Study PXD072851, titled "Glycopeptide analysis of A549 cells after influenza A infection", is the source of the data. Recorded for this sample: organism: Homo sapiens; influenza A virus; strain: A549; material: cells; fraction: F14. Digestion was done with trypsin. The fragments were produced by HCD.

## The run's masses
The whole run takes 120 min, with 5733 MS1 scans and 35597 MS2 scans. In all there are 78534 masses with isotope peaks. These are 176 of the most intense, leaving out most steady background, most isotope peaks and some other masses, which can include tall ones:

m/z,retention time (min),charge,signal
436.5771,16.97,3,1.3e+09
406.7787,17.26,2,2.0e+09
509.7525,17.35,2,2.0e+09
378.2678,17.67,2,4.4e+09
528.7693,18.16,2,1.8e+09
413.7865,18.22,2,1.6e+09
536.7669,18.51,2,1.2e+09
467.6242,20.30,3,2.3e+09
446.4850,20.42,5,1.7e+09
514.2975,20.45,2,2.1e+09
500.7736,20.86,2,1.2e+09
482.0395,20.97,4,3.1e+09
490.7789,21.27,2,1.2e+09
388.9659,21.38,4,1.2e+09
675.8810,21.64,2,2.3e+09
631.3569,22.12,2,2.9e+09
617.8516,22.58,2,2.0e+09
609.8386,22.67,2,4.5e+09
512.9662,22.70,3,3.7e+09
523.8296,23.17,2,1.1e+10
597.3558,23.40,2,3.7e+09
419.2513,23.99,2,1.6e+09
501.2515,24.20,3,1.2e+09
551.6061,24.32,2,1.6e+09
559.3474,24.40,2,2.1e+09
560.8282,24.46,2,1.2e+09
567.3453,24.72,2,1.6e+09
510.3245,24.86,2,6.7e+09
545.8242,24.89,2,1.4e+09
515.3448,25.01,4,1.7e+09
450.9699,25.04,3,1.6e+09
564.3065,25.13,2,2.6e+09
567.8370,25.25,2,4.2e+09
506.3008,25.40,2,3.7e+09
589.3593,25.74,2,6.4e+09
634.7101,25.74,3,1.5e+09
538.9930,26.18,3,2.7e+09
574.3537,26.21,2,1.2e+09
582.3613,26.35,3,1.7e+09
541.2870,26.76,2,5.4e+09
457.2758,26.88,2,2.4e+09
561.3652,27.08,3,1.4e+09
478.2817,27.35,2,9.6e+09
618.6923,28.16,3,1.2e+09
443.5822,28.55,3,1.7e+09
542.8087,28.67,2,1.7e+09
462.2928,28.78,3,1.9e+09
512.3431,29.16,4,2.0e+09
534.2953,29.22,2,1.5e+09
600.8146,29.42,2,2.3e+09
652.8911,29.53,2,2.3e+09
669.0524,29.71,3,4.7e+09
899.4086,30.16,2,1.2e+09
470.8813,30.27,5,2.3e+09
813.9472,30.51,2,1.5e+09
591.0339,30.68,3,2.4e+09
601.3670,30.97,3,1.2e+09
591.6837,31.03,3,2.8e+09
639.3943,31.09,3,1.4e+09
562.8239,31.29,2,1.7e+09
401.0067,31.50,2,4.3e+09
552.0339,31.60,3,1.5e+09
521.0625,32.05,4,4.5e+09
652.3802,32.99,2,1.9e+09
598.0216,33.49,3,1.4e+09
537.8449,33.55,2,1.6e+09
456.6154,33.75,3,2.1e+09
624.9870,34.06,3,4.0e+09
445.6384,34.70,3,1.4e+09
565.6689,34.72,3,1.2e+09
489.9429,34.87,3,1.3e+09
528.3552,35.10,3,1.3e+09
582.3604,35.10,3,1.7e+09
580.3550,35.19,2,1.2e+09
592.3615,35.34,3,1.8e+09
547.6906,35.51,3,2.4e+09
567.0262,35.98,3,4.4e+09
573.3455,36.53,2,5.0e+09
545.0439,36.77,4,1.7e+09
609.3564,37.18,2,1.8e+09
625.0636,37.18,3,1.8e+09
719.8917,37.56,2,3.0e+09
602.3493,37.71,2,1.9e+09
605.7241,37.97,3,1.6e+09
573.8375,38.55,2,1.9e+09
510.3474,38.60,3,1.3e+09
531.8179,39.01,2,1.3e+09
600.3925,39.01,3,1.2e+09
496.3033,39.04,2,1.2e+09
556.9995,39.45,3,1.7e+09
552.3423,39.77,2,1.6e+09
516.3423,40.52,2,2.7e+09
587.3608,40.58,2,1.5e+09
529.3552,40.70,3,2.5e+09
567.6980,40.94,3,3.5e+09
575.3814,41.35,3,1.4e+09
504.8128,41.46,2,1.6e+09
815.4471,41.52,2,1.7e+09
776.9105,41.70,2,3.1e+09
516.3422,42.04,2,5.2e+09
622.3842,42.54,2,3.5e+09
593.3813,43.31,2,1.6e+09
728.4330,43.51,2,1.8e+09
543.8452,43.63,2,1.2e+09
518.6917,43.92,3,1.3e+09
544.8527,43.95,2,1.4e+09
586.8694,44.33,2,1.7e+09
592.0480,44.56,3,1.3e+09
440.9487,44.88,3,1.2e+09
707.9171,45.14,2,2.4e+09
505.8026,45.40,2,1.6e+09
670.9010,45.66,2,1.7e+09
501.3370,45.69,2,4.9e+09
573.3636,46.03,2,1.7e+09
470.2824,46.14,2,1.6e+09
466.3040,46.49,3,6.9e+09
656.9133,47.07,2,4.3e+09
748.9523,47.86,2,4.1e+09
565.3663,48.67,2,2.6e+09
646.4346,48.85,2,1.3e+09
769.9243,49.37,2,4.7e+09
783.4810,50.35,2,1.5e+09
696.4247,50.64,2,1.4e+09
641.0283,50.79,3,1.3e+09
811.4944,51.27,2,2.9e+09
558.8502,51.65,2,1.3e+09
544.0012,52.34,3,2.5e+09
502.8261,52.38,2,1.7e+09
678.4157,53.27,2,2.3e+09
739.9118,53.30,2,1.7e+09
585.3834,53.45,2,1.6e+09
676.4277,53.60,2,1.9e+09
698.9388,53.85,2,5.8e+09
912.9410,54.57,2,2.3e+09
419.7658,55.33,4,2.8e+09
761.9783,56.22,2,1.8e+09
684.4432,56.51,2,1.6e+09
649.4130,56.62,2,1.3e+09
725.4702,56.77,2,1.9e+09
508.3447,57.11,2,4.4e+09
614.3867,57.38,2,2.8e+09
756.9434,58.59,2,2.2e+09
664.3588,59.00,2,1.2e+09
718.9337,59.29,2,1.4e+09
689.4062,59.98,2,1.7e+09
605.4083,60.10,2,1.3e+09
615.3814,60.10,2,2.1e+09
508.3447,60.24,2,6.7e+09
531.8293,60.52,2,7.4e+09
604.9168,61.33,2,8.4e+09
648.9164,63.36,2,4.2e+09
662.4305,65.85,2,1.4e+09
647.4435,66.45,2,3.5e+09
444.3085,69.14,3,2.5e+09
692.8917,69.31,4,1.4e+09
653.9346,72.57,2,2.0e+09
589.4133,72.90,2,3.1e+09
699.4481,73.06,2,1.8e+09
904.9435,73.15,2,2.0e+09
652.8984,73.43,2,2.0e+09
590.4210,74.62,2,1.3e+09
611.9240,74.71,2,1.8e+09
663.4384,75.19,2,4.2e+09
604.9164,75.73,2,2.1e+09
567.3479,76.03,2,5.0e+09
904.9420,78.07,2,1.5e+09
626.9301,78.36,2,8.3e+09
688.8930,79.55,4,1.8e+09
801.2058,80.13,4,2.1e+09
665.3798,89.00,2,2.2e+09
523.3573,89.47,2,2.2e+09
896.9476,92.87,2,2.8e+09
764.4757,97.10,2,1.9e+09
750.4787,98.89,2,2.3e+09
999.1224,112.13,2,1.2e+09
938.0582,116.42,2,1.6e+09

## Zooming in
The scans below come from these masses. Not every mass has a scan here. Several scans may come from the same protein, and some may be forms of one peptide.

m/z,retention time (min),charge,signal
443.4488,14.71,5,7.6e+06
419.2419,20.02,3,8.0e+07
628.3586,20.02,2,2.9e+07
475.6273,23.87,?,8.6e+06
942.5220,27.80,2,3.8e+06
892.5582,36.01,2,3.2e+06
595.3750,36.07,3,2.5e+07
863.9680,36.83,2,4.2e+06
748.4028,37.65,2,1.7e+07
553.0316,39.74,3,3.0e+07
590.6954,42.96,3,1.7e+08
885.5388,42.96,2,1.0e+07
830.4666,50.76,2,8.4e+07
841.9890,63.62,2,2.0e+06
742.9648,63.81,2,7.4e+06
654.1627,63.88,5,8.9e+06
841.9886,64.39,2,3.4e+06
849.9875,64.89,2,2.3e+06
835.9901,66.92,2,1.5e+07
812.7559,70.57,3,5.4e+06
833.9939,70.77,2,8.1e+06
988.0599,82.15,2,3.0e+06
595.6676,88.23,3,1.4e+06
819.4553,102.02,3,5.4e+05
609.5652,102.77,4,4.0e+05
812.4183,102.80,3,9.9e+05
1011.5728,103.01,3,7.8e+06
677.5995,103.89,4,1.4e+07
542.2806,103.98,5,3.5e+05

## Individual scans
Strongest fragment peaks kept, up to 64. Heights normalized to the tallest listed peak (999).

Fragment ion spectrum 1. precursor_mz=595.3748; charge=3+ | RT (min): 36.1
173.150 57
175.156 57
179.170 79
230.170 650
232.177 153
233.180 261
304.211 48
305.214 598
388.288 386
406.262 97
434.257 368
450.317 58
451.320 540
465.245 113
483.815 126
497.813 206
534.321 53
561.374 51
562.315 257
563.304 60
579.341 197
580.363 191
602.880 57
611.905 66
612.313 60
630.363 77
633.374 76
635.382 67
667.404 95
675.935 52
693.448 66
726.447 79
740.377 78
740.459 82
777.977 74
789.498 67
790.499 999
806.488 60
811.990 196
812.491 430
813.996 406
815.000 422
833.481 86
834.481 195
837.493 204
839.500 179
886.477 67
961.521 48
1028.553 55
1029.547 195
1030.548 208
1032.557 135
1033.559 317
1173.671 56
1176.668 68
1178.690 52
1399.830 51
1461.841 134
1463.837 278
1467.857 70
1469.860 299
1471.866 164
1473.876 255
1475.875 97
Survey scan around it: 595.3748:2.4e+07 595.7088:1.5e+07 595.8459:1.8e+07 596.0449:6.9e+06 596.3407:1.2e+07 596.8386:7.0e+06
Fragment ions: 451.320 (y1), 580.363 (y2), 693.448 (y3), 790.499 (y4), 611.905 (y5(2+)), 675.935 (y6(2+)), 434.257 (b1), 562.315 (b2), 497.813 (b3(2+)), 602.880 (b5(2+)), 667.404 (b6(2+)), 406.262 (a1), 534.321 (a2), 305.214 (tag ion)
Assignment: (+304.21)-EQK(+304.21)PLEK(+304.21)
Match confidence: very high
Runners-up: -
Protein: Serum response factor-binding protein 1 (SRFBP1, Q8NEF9)

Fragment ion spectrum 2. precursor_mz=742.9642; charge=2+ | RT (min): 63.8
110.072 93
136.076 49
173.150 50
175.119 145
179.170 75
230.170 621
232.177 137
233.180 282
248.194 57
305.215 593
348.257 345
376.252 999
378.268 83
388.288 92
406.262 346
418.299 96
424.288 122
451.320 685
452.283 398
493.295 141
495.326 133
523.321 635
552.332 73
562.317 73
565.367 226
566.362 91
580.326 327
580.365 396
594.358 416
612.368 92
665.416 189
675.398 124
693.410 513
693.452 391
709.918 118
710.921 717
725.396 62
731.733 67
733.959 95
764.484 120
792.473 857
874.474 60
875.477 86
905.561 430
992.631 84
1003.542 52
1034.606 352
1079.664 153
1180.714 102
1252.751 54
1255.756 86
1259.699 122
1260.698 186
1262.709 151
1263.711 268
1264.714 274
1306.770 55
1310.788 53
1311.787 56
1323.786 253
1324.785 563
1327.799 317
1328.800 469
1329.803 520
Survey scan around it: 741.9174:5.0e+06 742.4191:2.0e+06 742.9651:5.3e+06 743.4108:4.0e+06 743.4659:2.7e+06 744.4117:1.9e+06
Fragment ions: 451.320 (y1), 580.365 (y2), 693.452 (y3), 992.631 (y6), 1079.664 (y7), 406.262 (b1), 493.295 (b2), 580.326 (b3), 693.410 (b4), 792.473 (b5), 905.561 (b6), 1034.606 (b7), 562.317 (b3-H2O), 675.398 (b4-H2O), 378.268 (a1), 552.332 (a3), 665.416 (a4), 764.484 (a5), 733.959 (precursor-H2O(2+)), 305.215 (tag ion)
Assignment: (+304.21)-TSSLVLEK(+304.21)
Match confidence: very high
Runners-up: -
Protein: Testis-expressed protein 2 (TEX2, Q8IWB9)

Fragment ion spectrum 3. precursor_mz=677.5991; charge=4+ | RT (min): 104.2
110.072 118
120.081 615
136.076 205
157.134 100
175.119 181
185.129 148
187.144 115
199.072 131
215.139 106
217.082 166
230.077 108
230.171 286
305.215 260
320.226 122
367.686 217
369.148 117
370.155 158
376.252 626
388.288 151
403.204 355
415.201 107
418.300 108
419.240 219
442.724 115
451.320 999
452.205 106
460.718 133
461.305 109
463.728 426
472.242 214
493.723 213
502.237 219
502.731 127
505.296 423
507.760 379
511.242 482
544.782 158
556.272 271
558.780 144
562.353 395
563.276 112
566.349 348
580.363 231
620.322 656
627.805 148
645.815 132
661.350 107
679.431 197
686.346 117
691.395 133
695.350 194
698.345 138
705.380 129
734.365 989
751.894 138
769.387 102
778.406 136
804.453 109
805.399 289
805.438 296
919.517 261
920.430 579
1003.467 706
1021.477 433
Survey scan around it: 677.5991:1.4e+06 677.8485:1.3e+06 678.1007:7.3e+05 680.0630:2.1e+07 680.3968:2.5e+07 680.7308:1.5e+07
Fragment ions: 451.320 (y1), 580.363 (y2), 919.517 (y5), 645.815 (y8(2+)), 695.350 (y9(2+)), 751.894 (y10(2+)), 376.252 (b1), 505.296 (b2), 620.322 (b3), 734.365 (b4), 805.399 (b5), 920.430 (b6), 1021.477 (b7), 562.353 (y2-H2O), 691.395 (y3-NH3), 804.453 (y4-H2O), 805.438 (y4-NH3), 563.276 (y7-H2O(2+)), 686.346 (y9-H2O(2+)), 778.406 (y11-H2O(2+)), 1003.467 (b7-H2O), 157.134 (internal-LA-CO), 185.129 (internal-LA), 187.144 (internal-TL-CO), 199.072 (internal-DT-H2O), 215.139 (internal-TL), 217.082 (internal-DT), 230.077 (internal-DN), 120.081 (imm. F), 305.215 (tag ion)
Assignment: (+304.21)-AEDNADTLALVFEAPNQEK(+304.21), carrying an aluminium ion in place of three protons (+23.958 Da) at an undetermined site
Match confidence: high
Runners-up: -
Protein: Proliferating cell nuclear antigen (PCNA, P12004)

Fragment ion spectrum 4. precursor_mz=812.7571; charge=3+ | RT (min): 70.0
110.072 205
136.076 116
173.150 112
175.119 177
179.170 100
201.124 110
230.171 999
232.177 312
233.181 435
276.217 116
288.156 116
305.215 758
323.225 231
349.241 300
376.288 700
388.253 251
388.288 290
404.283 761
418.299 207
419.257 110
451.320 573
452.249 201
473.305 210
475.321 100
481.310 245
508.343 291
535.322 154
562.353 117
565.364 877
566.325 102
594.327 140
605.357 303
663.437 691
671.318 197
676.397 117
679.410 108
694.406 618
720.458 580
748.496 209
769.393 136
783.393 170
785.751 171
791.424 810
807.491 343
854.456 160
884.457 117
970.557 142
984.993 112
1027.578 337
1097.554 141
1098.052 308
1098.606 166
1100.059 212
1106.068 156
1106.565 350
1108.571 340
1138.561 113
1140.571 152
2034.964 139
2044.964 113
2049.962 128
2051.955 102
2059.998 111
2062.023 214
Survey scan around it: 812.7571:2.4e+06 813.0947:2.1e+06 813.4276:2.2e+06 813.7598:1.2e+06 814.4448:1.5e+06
Fragment ions: nothing assigned
Assignment: unidentified

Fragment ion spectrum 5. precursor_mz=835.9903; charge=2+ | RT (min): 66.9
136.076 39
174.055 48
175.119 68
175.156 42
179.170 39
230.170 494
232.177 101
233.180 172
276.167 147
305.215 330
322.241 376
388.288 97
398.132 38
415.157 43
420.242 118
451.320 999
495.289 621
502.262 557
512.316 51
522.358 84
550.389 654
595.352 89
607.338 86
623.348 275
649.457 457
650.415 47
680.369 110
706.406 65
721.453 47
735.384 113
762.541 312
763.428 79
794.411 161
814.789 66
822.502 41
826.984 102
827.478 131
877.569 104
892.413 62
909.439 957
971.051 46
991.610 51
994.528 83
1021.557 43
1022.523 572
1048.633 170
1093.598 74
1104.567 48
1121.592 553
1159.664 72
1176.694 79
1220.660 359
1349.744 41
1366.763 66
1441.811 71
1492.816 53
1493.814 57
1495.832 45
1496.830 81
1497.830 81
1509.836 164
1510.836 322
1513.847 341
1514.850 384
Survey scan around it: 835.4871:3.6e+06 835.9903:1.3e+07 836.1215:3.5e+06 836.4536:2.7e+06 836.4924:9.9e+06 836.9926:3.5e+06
Fragment ions: 451.320 (y1), 550.389 (y2), 649.457 (y3), 762.541 (y4), 877.569 (y5), 991.610 (y6), 1048.633 (y7), 1176.694 (y8), 495.289 (b1), 623.348 (b2), 680.369 (b3), 794.411 (b4), 909.439 (b5), 1022.523 (b6), 1121.592 (b7), 1220.660 (b8), 1159.664 (y8-NH3), 892.413 (b5-NH3), 1104.567 (b7-NH3), 595.352 (a2), 994.528 (a6), 1093.598 (a7), 826.984 (precursor-H2O(2+)), 827.478 (precursor-NH3(2+)), 415.157 (internal-QGND), 305.215 (tag ion)
Assignment: (+304.21)-W(+3.99)QGNDIVVK(+304.21)
Match confidence: high
Runners-up: -
Protein: Scaffold protein ILK (ILK, Q13418)

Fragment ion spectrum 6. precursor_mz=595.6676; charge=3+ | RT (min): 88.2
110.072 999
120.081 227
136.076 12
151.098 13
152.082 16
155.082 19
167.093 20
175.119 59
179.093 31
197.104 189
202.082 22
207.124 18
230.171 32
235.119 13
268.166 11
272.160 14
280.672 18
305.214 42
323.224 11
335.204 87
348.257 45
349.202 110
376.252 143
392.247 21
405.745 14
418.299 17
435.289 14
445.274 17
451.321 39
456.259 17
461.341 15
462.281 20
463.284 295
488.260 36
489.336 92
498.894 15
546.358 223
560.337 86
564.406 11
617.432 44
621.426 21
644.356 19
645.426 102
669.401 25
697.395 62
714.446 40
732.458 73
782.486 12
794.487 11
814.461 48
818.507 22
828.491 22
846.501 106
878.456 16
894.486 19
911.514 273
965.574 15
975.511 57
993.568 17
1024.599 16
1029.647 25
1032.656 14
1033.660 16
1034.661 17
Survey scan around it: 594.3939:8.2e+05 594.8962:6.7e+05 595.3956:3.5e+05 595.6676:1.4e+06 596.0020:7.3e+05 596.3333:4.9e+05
Fragment ions: 175.119 (y1), 878.456 (y7), 975.511 (y8), 488.260 (y8(2+)), 392.247 (b1), 463.284 (b2), 560.337 (b3), 697.395 (b4), 349.202 (b4(2+)), 405.745 (b5(2+)), 644.356 (y5-CH4SO), 814.461 (y7-CH4SO), 911.514 (y8-CH4SO), 456.259 (y8-CH4SO(2+)), 1024.599 (y9-CH4SO), 445.274 (b2-H2O), 435.289 (a2), 669.401 (a4), 155.082 (internal-PG), 207.124 (internal-PH-CO), 235.119 (internal-PH), 268.166 (internal-LPG), 110.072 (imm. H), 305.214 (tag ion)
Assignment: (+304.21)-SAPHLPGLM(+15.99)C(+57.02)LLR
Match confidence: very high
Runners-up: -
Protein: Proline-, glutamic acid- and leucine-rich protein 1 (PELP1, Q8IZL8)

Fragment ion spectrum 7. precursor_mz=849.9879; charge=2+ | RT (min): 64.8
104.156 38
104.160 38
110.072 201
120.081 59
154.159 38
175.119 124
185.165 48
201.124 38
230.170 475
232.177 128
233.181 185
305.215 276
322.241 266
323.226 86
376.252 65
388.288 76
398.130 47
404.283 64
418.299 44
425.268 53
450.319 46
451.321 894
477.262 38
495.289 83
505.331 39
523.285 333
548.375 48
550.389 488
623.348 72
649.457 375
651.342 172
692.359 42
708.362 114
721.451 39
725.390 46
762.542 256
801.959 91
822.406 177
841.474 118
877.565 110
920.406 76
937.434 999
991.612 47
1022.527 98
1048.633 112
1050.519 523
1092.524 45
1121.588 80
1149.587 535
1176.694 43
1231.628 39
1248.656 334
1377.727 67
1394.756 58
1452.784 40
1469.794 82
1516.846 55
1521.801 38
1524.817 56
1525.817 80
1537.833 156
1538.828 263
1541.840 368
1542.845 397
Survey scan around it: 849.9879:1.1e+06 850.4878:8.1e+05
Compared with scan 5, the neutral mass is about 28.00 Da heavier. Recurring here: scan 5's y1, y2, y3, y4, y5, y6, y7 and y8. Shifted by that mass: scan 5's b1 to 523.285, b2 to 651.342, b3 to 708.362, b4 to 822.406, b5 to 937.434.
Fragment ions: 451.321 (y1), 550.389 (y2), 649.457 (y3), 762.542 (y4), 877.565 (y5), 991.612 (y6), 1048.633 (y7), 1176.694 (y8), 523.285 (b1), 651.342 (b2), 708.362 (b3), 822.406 (b4), 937.434 (b5), 1050.519 (b6), 1149.587 (b7), 1248.656 (b8), 920.406 (b5-NH3), 1231.628 (b8-NH3), 495.289 (a1), 623.348 (a2), 1022.527 (a6), 1121.588 (a7), 841.474 (precursor-NH3(2+)), 305.215 (tag ion)
Assignment: (+304.21)-W(+31.99)QGNDIVVK(+304.21)
Match confidence: high
Runners-up: -
Protein: Scaffold protein ILK (ILK, Q13418)

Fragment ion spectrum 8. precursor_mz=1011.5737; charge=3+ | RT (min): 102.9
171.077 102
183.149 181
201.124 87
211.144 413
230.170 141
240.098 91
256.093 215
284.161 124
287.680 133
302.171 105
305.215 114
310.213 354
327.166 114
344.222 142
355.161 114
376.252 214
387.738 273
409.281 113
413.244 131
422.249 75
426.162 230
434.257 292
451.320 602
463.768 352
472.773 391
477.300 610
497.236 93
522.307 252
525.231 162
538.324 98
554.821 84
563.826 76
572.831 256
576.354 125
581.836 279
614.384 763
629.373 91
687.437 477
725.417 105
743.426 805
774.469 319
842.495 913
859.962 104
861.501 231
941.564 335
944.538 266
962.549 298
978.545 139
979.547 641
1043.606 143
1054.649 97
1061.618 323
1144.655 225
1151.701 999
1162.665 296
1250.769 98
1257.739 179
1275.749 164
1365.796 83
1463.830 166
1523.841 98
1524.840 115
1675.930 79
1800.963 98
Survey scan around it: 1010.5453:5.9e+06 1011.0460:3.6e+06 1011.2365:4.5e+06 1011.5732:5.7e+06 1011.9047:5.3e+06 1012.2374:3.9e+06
Fragment ions: 451.320 (y1), 614.384 (y2), 743.426 (y3), 842.495 (y4), 941.564 (y5), 1054.649 (y6), 1151.701 (y7), 576.354 (y7(2+)), 1250.769 (y8), 1365.796 (y9), 376.252 (b1), 477.300 (b2), 687.437 (b4), 774.469 (b5), 861.501 (b6), 962.549 (b7), 1061.618 (b8), 1162.665 (b9), 1275.749 (b10), 725.417 (y3-H2O), 944.538 (b7-H2O), 1043.606 (b8-H2O), 1144.655 (b9-H2O), 1257.739 (b10-H2O), 183.149 (internal-PL-CO), 201.124 (internal-LS), 211.144 (internal-PL), 284.161 (internal-TVT-H2O), 302.171 (internal-TVT), 310.213 (internal-VPL), 409.281 (internal-VPLV), 538.324 (internal-PLVVE), 305.215 (tag ion)
Assignment: (+304.21)-ATPLSSTVTLSM(+15.99)SADVPLVVEYK(+304.21)
Match confidence: high
Runners-up: -
Protein: Proliferating cell nuclear antigen (PCNA, P12004)

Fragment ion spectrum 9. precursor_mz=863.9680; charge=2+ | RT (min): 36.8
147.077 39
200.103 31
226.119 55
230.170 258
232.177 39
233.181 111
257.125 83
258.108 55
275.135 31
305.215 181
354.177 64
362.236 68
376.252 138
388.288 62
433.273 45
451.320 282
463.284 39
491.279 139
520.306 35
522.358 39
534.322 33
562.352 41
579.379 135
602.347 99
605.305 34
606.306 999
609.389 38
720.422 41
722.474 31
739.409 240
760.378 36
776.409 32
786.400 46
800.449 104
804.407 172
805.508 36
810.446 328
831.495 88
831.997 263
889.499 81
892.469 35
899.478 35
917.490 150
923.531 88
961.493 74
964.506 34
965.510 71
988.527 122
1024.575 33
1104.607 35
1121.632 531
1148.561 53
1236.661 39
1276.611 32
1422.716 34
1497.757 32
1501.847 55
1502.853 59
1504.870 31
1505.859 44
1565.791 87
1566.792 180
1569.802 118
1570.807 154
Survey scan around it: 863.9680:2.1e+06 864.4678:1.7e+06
Fragment ions: 451.320 (y1), 579.379 (y2), 739.409 (y3), 810.446 (y4), 923.531 (y5), 1024.575 (y6), 1121.632 (y7), 1236.661 (y8), 362.236 (b1), 491.279 (b2), 606.306 (b3), 804.407 (b5), 917.490 (b6), 988.527 (b7), 1148.561 (b8), 1276.611 (b9), 562.352 (y2-NH3), 1104.607 (y7-NH3), 786.400 (b5-H2O), 899.478 (b6-H2O), 463.284 (a2), 776.409 (a5), 889.499 (a6), 305.215 (tag ion)
Assignment: (+304.21)-GEDPTIAC(+57.02)QK(+304.21)
Match confidence: very high
Runners-up: -
Protein: N(4)-(beta-N-acetylglucosaminyl)-L-asparaginase (AGA, P20933)

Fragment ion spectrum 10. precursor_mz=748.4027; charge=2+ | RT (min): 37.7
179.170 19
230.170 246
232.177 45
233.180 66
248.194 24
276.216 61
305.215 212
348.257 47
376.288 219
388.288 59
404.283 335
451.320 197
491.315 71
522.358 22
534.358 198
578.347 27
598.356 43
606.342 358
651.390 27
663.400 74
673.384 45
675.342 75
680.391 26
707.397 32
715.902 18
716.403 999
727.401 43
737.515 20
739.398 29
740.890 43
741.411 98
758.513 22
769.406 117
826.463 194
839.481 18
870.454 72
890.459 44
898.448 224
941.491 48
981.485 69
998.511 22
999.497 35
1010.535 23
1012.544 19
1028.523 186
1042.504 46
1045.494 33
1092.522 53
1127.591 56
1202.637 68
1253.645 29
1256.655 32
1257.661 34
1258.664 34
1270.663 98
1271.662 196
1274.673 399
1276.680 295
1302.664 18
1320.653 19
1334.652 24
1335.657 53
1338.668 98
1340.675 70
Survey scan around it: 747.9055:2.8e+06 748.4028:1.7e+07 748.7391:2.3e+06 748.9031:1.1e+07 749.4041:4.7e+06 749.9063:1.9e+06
Fragment ions: 451.320 (y1), 598.356 (y2), 727.401 (y3), 890.459 (y4), 1092.522 (y6), 404.283 (b1), 491.315 (b2), 606.342 (b3), 769.406 (b4), 898.448 (b5), 534.358 (y2-CH4SO), 663.400 (y3-CH4SO), 826.463 (y4-CH4SO), 941.491 (y5-CH4SO), 1028.523 (y6-CH4SO), 981.485 (b6-CH4SO), 376.288 (a1), 578.347 (a3), 741.411 (a4), 870.454 (a5), 716.403 (precursor-CH4SO(2+)), 739.398 (precursor-H2O(2+)), 305.215 (tag ion)
Assignment: (+304.21)-VSDYEM(+15.99)K(+304.21)
Match confidence: very high
Runners-up: -
Protein: Proliferating cell nuclear antigen (PCNA, P12004)

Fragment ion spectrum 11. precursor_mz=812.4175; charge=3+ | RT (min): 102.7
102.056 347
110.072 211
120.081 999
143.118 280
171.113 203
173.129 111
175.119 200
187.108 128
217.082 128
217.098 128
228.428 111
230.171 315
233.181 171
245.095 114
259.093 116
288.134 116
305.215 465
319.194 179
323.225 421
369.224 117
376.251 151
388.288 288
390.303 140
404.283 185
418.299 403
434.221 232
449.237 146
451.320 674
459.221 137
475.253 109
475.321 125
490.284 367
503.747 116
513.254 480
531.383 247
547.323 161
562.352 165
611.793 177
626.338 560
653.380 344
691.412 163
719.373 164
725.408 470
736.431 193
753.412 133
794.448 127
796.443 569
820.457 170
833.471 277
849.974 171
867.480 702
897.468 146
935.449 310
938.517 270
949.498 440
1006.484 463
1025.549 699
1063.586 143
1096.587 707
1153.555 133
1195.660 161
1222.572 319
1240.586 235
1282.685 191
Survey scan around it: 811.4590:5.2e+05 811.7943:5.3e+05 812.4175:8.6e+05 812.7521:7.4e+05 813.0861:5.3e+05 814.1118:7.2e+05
Fragment ions: 451.320 (y1), 653.380 (y3), 897.468 (y5), 449.237 (y5(2+)), 418.299 (b1), 531.383 (b2), 691.412 (b3), 820.457 (b4), 949.498 (b5), 833.471 (y5-CH4SO), 390.303 (a1), 102.056 (imm. E), 305.215 (tag ion)
Assignment: (+304.21)-LLC(+57.02)EELC(+57.02)SLNPM(+15.99)SDK(+304.21) via the M+2 peak
Match confidence: high
Runners-up: -
Protein: DIS3-like exonuclease 2 (DIS3L2, Q8IYB7)

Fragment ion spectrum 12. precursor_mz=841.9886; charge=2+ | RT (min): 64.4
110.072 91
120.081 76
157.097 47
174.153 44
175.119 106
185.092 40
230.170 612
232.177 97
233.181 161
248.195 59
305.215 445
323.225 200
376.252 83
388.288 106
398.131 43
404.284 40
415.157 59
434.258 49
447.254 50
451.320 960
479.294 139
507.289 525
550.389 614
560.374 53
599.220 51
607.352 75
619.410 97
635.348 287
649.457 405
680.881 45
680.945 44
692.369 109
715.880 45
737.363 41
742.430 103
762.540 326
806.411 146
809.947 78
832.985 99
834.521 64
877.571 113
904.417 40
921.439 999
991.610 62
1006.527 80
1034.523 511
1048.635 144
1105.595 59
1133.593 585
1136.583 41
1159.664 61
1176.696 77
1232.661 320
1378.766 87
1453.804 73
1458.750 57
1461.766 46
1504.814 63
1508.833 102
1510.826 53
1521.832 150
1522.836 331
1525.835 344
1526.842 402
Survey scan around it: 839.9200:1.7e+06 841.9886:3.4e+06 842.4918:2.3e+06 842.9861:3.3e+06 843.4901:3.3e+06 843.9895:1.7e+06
Relative to scan 5, this peptide measures about 12.00 Da heavier. The peaks in common include scan 5's y1, y2, y3, y4, y5, y6, y7 and y8. Moved by the same mass: scan 5's b1 to 507.289, b2 to 635.348, b3 to 692.369, b4 to 806.411, b5 to 921.439.
Fragment ions: 451.320 (y1), 550.389 (y2), 649.457 (y3), 762.540 (y4), 877.571 (y5), 991.610 (y6), 1048.635 (y7), 1176.696 (y8), 507.289 (b1), 635.348 (b2), 692.369 (b3), 806.411 (b4), 921.439 (b5), 1034.523 (b6), 1133.593 (b7), 1232.661 (b8), 1159.664 (y8-NH3), 904.417 (b5-NH3), 479.294 (a1), 607.352 (a2), 1006.527 (a6), 1105.595 (a7), 832.985 (precursor-H2O(2+)), 415.157 (internal-QGND), 305.215 (tag ion)
Assignment: (+304.21)-W(+15.99)QGNDIVVK(+304.21)
Match confidence: high
Runners-up: -
Protein: Scaffold protein ILK (ILK, Q13418)

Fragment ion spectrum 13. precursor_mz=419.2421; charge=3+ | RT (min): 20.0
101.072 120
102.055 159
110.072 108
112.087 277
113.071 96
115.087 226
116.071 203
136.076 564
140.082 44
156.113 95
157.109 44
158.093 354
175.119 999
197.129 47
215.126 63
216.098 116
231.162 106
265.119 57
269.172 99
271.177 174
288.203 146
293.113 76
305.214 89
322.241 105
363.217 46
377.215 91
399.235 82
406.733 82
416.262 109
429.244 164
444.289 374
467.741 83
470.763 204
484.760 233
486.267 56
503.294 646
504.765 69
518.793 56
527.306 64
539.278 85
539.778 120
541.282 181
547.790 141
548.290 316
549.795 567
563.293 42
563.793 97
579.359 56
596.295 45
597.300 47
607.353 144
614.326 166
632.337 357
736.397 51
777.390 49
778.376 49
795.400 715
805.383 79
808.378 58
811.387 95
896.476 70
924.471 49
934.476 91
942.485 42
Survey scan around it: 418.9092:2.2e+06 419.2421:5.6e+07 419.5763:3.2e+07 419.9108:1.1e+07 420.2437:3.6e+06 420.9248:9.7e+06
Fragment ions: 175.119 (y1), 288.203 (y2), 416.262 (y3), 503.294 (y4), 632.337 (y5), 795.400 (y6), 231.162 (b1(2+)), 377.215 (b3(2+)), 484.760 (b5(2+)), 157.109 (y1-H2O), 158.093 (y1-NH3), 271.177 (y2-NH3), 399.235 (y3-NH3), 486.267 (y4-NH3), 614.326 (y5-H2O), 777.390 (y6-H2O), 778.376 (y6-NH3), 607.353 (b2-NH3), 736.397 (b3-NH3), 216.098 (internal-SQ), 265.119 (internal-YE-CO), 293.113 (internal-YE), 101.072 (imm. Q), 102.055 (imm. E), 112.087 (imm. R-NH3), 136.076 (imm. Y), 305.214 (tag ion)
Assignment: (+304.21)-RYESQLR
Match confidence: very high
Runners-up: -
Protein: Prefoldin subunit 6 (PFDN6, O15212)

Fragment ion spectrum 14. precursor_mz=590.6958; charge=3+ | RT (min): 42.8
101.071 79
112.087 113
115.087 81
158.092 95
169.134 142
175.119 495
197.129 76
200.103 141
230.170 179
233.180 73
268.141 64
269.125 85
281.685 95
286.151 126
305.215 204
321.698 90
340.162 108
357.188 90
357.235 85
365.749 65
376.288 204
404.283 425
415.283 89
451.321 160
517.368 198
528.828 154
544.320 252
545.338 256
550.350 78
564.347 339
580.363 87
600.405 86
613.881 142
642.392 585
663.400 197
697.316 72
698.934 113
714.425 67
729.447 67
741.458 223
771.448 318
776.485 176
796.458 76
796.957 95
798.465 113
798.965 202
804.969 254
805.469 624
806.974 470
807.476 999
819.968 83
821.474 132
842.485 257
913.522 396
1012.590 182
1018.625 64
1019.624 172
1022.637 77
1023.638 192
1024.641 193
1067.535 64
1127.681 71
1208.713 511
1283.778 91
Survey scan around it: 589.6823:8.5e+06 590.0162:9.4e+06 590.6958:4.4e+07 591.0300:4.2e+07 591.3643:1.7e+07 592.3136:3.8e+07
Fragment ions: 175.119 (y1), 544.320 (y5), 714.425 (y7), 771.448 (y8), 842.485 (y9), 913.522 (y10), 1012.590 (y11), 1208.713 (y13), 281.685 (b2(2+)), 528.828 (b8(2+)), 1127.681 (b9), 564.347 (b9(2+)), 613.881 (b10(2+)), 1283.778 (b11), 642.392 (b11(2+)), 698.934 (b12(2+)), 158.092 (y1-NH3), 286.151 (y2-NH3), 357.188 (y3-NH3), 545.338 (b2-NH3), 321.698 (b3-NH3(2+)), 741.458 (b4-NH3), 169.134 (internal-PV-CO), 197.129 (internal-PV), 200.103 (internal-AQ), 101.071 (imm. Q), 112.087 (imm. R-NH3), 305.215 (tag ion)
Assignment: (+304.21)-TRPVVAAGAVGLAQR
Match confidence: very high
Runners-up: -
Protein: Medium-chain specific acyl-CoA dehydrogenase, mitochondrial (ACADM, P11310)

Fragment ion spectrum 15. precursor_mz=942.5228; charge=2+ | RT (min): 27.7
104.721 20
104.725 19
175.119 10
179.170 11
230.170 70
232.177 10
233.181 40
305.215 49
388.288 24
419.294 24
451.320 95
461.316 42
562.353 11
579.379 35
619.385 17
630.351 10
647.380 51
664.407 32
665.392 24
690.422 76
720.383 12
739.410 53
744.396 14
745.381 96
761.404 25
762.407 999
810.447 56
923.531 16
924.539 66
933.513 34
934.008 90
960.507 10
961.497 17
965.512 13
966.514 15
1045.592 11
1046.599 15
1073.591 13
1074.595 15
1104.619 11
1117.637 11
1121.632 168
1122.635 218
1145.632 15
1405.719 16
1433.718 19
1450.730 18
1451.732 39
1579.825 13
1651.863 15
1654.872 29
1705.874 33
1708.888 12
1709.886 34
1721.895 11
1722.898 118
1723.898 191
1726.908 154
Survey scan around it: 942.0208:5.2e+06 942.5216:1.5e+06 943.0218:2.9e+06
Fragment ions: 451.320 (y1), 579.379 (y2), 739.410 (y3), 810.447 (y4), 923.531 (y5), 1121.632 (y7), 461.316 (b1), 647.380 (b3), 762.407 (b4), 960.507 (b6), 1073.591 (b7), 562.353 (y2-NH3), 630.351 (b3-NH3), 744.396 (b4-H2O), 745.381 (b4-NH3), 619.385 (a3), 1045.592 (a7), 933.513 (precursor-NH3(2+)), 305.215 (tag ion), 924.539 (y5 isotope), 934.008 (precursor-NH3(2+) isotope), 1046.599 (a7 isotope), 1074.595 (b7 isotope), 1122.635 (y7 isotope)
Assignment: (+304.21)-RGEDPTIAC(+57.02)QK(+304.21) via the M+1 peak
Match confidence: very high
Runners-up: -
Protein: N(4)-(beta-N-acetylglucosaminyl)-L-asparaginase (AGA, P20933)

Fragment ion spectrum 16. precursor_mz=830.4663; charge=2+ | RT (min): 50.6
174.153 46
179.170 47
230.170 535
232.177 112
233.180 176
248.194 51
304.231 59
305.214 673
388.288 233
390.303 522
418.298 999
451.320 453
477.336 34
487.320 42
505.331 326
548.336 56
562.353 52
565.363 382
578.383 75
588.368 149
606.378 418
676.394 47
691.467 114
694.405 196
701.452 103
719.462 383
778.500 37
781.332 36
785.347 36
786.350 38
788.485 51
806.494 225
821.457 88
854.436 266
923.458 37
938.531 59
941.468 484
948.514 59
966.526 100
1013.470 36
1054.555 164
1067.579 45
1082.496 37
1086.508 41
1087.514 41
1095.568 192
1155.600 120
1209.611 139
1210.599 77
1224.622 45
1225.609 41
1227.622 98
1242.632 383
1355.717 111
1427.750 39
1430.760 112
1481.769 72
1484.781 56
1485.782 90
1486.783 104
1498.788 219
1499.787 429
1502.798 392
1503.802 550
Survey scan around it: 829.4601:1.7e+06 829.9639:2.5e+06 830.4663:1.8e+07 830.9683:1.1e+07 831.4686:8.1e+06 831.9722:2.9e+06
Fragment ions: 451.320 (y1), 565.363 (y2), 694.405 (y3), 854.436 (y4), 941.468 (y5), 1054.555 (y6), 1155.600 (y7), 1242.632 (y8), 418.298 (b1), 505.331 (b2), 606.378 (b3), 719.462 (b4), 806.494 (b5), 966.526 (b6), 1095.568 (b7), 1209.611 (b8), 548.336 (y2-NH3), 676.394 (y3-H2O), 923.458 (y5-H2O), 1224.622 (y8-H2O), 1225.609 (y8-NH3), 487.320 (b2-H2O), 588.368 (b3-H2O), 701.452 (b4-H2O), 788.485 (b5-H2O), 948.514 (b6-H2O), 390.303 (a1), 477.336 (a2), 578.383 (a3), 691.467 (a4), 778.500 (a5), 938.531 (a6), 1067.579 (a7), 821.457 (precursor-H2O(2+)), 305.214 (tag ion)
Assignment: (+304.21)-ISTLSC(+57.02)ENK(+304.21)
Match confidence: very high
Runners-up: -
Protein: Interleukin-18 (IL18, Q14116)

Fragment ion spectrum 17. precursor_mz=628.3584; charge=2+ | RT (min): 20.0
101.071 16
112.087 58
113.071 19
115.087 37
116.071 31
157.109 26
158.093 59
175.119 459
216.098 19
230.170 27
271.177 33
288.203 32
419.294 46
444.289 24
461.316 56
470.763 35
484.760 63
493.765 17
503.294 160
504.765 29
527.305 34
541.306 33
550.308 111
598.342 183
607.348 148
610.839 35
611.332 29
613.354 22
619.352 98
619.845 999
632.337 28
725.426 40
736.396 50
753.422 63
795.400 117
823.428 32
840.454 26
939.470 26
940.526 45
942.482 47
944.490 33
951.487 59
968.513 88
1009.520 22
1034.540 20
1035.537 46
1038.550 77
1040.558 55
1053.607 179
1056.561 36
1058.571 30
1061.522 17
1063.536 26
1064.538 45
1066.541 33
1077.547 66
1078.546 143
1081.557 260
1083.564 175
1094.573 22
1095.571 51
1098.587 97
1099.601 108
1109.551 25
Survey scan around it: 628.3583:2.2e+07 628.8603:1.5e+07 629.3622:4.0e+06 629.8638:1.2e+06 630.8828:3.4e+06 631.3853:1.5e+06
The same neutral mass as scan 13, in a different charge state and at about the same time. The peaks in common include that scan's b5(2+), y1, y2, y4, y5 and y6.
Fragment ions: 175.119 (y1), 288.203 (y2), 503.294 (y4), 632.337 (y5), 795.400 (y6), 461.316 (b1), 753.422 (b3), 840.454 (b4), 968.513 (b5), 484.760 (b5(2+)), 541.306 (b6(2+)), 157.109 (y1-H2O), 158.093 (y1-NH3), 271.177 (y2-NH3), 607.348 (b2-NH3), 736.396 (b3-NH3), 823.428 (b4-NH3), 951.487 (b5-NH3), 725.426 (a3), 619.352 (precursor-H2O(2+)), 619.845 (precursor-NH3(2+)), 216.098 (internal-SQ), 101.071 (imm. Q), 112.087 (imm. R-NH3)
Assignment: (+304.21)-RYESQLR
Match confidence: very high
Runners-up: -
Protein: Prefoldin subunit 6 (PFDN6, O15212)

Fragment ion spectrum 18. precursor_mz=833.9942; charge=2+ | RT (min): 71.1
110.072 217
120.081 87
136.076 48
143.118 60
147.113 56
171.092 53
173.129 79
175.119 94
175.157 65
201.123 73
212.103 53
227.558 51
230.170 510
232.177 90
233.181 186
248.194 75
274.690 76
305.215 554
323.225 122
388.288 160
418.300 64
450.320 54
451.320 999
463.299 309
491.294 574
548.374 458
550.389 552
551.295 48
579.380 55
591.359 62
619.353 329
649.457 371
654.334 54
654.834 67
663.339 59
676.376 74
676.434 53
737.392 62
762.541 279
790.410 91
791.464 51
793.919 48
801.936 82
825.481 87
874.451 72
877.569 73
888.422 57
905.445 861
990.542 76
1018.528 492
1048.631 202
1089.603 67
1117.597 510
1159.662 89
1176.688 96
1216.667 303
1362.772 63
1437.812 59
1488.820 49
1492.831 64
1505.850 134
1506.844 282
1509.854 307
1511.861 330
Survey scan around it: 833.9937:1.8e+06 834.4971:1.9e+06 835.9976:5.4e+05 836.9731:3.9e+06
Relative to scan 5, the neutral mass is about 3.99 Da lighter. Recurring here: that scan's y1, y2, y3, y4, y5, y7 and y8. Shifted by that mass: that scan's b1 to 491.294, b2 to 619.353, b3 to 676.376, b4 to 790.410, b5 to 905.445.
Fragment ions: 451.320 (y1), 550.389 (y2), 649.457 (y3), 762.541 (y4), 877.569 (y5), 1048.631 (y7), 1176.688 (y8), 491.294 (b1), 619.353 (b2), 676.376 (b3), 790.410 (b4), 905.445 (b5), 1018.528 (b6), 1117.597 (b7), 1216.667 (b8), 1159.662 (y8-NH3), 888.422 (b5-NH3), 463.299 (a1), 591.359 (a2), 1089.603 (a7), 825.481 (precursor-NH3(2+)), 305.215 (tag ion)
Assignment: (+304.21)-WQGNDIVVK(+304.21)
Match confidence: very high
Runners-up: -
Protein: Scaffold protein ILK (ILK, Q13418)

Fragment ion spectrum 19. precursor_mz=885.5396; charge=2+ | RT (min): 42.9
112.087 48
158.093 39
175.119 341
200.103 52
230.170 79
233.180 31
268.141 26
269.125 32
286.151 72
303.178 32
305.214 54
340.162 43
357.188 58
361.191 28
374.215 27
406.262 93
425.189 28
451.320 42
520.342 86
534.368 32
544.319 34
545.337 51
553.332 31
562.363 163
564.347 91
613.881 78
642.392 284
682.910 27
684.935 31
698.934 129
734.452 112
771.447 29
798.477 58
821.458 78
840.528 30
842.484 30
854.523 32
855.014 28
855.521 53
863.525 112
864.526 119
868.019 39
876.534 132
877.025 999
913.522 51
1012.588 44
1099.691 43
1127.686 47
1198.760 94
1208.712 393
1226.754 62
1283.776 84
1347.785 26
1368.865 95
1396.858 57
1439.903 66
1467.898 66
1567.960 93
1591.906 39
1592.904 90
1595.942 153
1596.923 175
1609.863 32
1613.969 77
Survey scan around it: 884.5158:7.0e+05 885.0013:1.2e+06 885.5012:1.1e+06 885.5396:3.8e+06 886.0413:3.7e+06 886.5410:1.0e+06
Same neutral mass as scan 14, in a different charge state and at about the same time. Shared peaks include scan 14's b12(2+), y1, y5, y8, y9, y10, y11 and y13.
Fragment ions: 175.119 (y1), 303.178 (y2), 374.215 (y3), 544.319 (y5), 771.447 (y8), 842.484 (y9), 913.522 (y10), 1012.588 (y11), 1208.712 (y13), 682.910 (y14(2+)), 406.262 (b1), 562.363 (b2), 1127.686 (b9), 564.347 (b9(2+)), 1226.754 (b10), 613.881 (b10(2+)), 1283.776 (b11), 642.392 (b11(2+)), 1396.858 (b12), 698.934 (b12(2+)), 1467.898 (b13), 734.452 (b13(2+)), 1595.942 (b14), 798.477 (b14(2+)), 158.093 (y1-NH3), 286.151 (y2-NH3), 357.188 (y3-NH3), 1347.785 (y14-NH3), 545.337 (b2-NH3), 840.528 (b5-NH3), 534.368 (a2), 1099.691 (a9), 1198.760 (a10), 1368.865 (a12), 1439.903 (a13), 1567.960 (a14), 876.534 (precursor-H2O(2+)), 877.025 (precursor-NH3(2+)), 200.103 (internal-AQ), 112.087 (imm. R-NH3), 305.214 (tag ion)
Assignment: (+304.21)-TRPVVAAGAVGLAQR
Match confidence: very high
Runners-up: -
Protein: Medium-chain specific acyl-CoA dehydrogenase, mitochondrial (ACADM, P11310)

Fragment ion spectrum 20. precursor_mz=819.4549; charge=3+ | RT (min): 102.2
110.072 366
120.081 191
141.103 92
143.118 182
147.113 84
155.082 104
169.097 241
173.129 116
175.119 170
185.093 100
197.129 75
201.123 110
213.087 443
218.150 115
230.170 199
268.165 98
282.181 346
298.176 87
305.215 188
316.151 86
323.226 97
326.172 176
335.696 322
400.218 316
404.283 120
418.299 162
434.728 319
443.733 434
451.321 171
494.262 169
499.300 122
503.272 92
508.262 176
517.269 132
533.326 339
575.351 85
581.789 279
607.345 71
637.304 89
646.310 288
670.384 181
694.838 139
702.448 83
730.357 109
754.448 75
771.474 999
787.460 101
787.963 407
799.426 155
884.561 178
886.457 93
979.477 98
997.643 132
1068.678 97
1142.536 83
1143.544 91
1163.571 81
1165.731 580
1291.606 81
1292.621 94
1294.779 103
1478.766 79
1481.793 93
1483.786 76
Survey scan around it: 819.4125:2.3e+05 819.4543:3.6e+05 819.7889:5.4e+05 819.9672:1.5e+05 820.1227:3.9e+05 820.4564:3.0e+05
Fragment ions: 175.119 (y1), 575.351 (y5), 771.474 (y7), 884.561 (y8), 997.643 (y9), 1068.678 (y10), 1165.731 (y11), 1294.779 (y12), 404.283 (b1), 533.326 (b2), 670.384 (b3), 335.696 (b3(2+)), 799.426 (b4), 400.218 (b4(2+)), 886.457 (b5), 443.733 (b5(2+)), 517.269 (b6(2+)), 581.789 (b7(2+)), 1291.606 (b8), 646.310 (b8(2+)), 694.838 (b9(2+)), 730.357 (b10(2+)), 754.448 (y7-NH3), 434.728 (b5-H2O(2+)), 508.262 (b6-H2O(2+)), 637.304 (b8-H2O(2+)), 141.103 (internal-PA-CO), 169.097 (internal-PA), 173.129 (internal-VT-CO), 197.129 (internal-PV), 201.123 (internal-VT), 282.181 (internal-PAL), 298.176 (internal-PVT), 110.072 (imm. H), 120.081 (imm. F), 305.215 (tag ion)
Assignment: (+304.21)-VEHESFEEPALIPVTLSVR
Match confidence: very high
Runners-up: -
Protein: Nectin-2 (NECTIN2, Q92692)

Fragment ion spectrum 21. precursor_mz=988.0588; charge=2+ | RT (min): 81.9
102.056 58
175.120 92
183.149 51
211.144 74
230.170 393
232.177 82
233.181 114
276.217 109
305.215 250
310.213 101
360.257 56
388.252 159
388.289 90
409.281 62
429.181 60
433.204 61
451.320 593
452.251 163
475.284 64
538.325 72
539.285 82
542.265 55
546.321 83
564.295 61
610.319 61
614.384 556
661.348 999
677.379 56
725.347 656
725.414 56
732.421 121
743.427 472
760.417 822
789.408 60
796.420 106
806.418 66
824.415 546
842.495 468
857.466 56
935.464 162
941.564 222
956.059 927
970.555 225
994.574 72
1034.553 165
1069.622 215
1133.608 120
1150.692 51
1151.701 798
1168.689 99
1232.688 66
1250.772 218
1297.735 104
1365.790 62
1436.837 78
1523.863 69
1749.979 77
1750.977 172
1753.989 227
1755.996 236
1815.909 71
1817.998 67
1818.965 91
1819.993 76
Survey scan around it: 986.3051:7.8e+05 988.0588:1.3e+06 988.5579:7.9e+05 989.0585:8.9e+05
Compared with scan 8, this peptide measures about 1057.60 Da lighter. Shared peaks include that scan's y1, y2, y3, y4, y5, y7, y8 and y9.
Fragment ions: 451.320 (y1), 614.384 (y2), 743.427 (y3), 842.495 (y4), 941.564 (y5), 1151.701 (y7), 1250.772 (y8), 1365.790 (y9), 1436.837 (y10), 1523.863 (y11), 452.251 (b1), 539.285 (b2), 610.319 (b3), 725.347 (b4), 824.415 (b5), 1034.553 (b7), 1232.688 (b9), 725.414 (y3-H2O), 475.284 (b2-CH4SO), 546.321 (b3-CH4SO), 661.348 (b4-CH4SO), 760.417 (b5-CH4SO), 857.466 (b6-CH4SO), 970.555 (b7-CH4SO), 1069.622 (b8-CH4SO), 1168.689 (b9-CH4SO), 1297.735 (b10-CH4SO), 796.420 (a5), 956.059 (precursor-CH4SO(2+)), 183.149 (internal-PL-CO), 211.144 (internal-PL), 310.213 (internal-VPL), 409.281 (internal-VPLV), 538.325 (internal-PLVVE), 102.056 (imm. E), 305.215 (tag ion)
Assignment: (+304.21)-M(+15.99)SADVPLVVEYK(+304.21)
Match confidence: very high
Runners-up: -
Protein: Proliferating cell nuclear antigen (PCNA, P12004)

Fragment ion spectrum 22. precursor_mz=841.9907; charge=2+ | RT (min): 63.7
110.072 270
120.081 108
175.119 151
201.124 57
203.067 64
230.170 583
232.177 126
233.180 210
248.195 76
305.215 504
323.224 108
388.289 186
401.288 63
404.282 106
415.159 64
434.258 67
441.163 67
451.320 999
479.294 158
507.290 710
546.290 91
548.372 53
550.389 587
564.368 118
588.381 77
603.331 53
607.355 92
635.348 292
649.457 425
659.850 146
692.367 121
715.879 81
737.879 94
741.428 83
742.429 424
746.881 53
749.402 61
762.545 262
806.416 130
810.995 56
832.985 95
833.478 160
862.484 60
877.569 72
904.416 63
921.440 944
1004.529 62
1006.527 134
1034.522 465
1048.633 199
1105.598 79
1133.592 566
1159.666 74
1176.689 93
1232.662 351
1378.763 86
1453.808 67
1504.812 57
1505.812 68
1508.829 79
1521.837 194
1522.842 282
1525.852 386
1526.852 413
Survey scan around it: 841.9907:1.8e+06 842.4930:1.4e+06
Same precursor as scan 12. Recurring here: scan 12's b8, y1, y2, y3, y4, y5, y7 and y8.
Fragment ions: 451.320 (y1), 550.389 (y2), 649.457 (y3), 762.545 (y4), 877.569 (y5), 1048.633 (y7), 1176.689 (y8), 507.290 (b1), 635.348 (b2), 692.367 (b3), 806.416 (b4), 921.440 (b5), 1034.522 (b6), 1133.592 (b7), 1232.662 (b8), 1159.666 (y8-NH3), 904.416 (b5-NH3), 479.294 (a1), 607.355 (a2), 1006.527 (a6), 1105.598 (a7), 832.985 (precursor-H2O(2+)), 833.478 (precursor-NH3(2+)), 415.159 (internal-QGND), 305.215 (tag ion)
Assignment: (+304.21)-W(+15.99)QGNDIVVK(+304.21)
Match confidence: high
Runners-up: -
Protein: Scaffold protein ILK (ILK, Q13418)

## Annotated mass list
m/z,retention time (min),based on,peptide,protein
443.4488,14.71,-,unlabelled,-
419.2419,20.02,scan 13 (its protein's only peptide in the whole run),(+304.21)-RYESQLR,PFDN6 (rests on one peptide)
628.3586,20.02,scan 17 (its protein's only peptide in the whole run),(+304.21)-RYESQLR,PFDN6 (rests on one peptide)
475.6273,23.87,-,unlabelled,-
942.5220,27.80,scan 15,(+304.21)-RGEDPTIAC(+57.02)QK(+304.21) via the M+1 peak,AGA
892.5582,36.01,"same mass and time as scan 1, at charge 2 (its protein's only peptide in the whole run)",(+304.21)-EQK(+304.21)PLEK(+304.21),SRFBP1 (rests on one peptide)
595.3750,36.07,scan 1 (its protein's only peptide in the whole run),(+304.21)-EQK(+304.21)PLEK(+304.21),SRFBP1 (rests on one peptide)
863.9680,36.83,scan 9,(+304.21)-GEDPTIAC(+57.02)QK(+304.21),AGA
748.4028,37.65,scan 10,(+304.21)-VSDYEM(+15.99)K(+304.21),PCNA
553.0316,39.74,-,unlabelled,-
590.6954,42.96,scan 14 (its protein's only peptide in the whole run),(+304.21)-TRPVVAAGAVGLAQR,ACADM (rests on one peptide)
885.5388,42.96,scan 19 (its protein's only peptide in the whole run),(+304.21)-TRPVVAAGAVGLAQR,ACADM (rests on one peptide)
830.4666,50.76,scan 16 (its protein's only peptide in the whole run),(+304.21)-ISTLSC(+57.02)ENK(+304.21),IL18 (rests on one peptide)
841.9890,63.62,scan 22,(+304.21)-W(+15.99)QGNDIVVK(+304.21),ILK
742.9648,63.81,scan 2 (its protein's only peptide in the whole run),(+304.21)-TSSLVLEK(+304.21),TEX2 (rests on one peptide)
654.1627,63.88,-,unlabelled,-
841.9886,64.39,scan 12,(+304.21)-W(+15.99)QGNDIVVK(+304.21),ILK
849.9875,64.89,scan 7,(+304.21)-W(+31.99)QGNDIVVK(+304.21),ILK
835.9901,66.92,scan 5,(+304.21)-W(+3.99)QGNDIVVK(+304.21),ILK
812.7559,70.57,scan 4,unlabelled,-
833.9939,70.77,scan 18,(+304.21)-WQGNDIVVK(+304.21),ILK
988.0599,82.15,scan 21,(+304.21)-M(+15.99)SADVPLVVEYK(+304.21),PCNA
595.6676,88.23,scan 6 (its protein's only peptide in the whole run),(+304.21)-SAPHLPGLM(+15.99)C(+57.02)LLR,PELP1 (rests on one peptide)
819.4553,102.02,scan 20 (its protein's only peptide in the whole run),(+304.21)-VEHESFEEPALIPVTLSVR,NECTIN2 (rests on one peptide)
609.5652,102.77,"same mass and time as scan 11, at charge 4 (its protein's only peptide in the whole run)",(+304.21)-LLC(+57.02)EELC(+57.02)SLNPM(+15.99)SDK(+304.21) via the M+2 peak,DIS3L2 (rests on one peptide)
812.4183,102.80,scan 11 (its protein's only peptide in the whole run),(+304.21)-LLC(+57.02)EELC(+57.02)SLNPM(+15.99)SDK(+304.21) via the M+2 peak,DIS3L2 (rests on one peptide)
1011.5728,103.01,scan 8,(+304.21)-ATPLSSTVTLSM(+15.99)SADVPLVVEYK(+304.21),PCNA
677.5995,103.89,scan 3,(+304.21)-AEDNADTLALVFEAPNQEK(+304.21) with an aluminium ion in place of three protons (+23.958 Da) (unlocalised),PCNA
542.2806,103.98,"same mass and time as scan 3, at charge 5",(+304.21)-AEDNADTLALVFEAPNQEK(+304.21) with an aluminium ion in place of three protons (+23.958 Da); the site is not settled,PCNA

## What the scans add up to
- Scans 3, 8, 10 and 21: 4 peptides of Proliferating cell nuclear antigen (PCNA, P12004). These scans cover residues 92-117 and 218-240 of its 261 residues.
- Scans 9 and 15: 2 peptides of N(4)-(beta-N-acetylglucosaminyl)-L-asparaginase (AGA, P20933). These scans cover residues 278-288 of its 346 residues.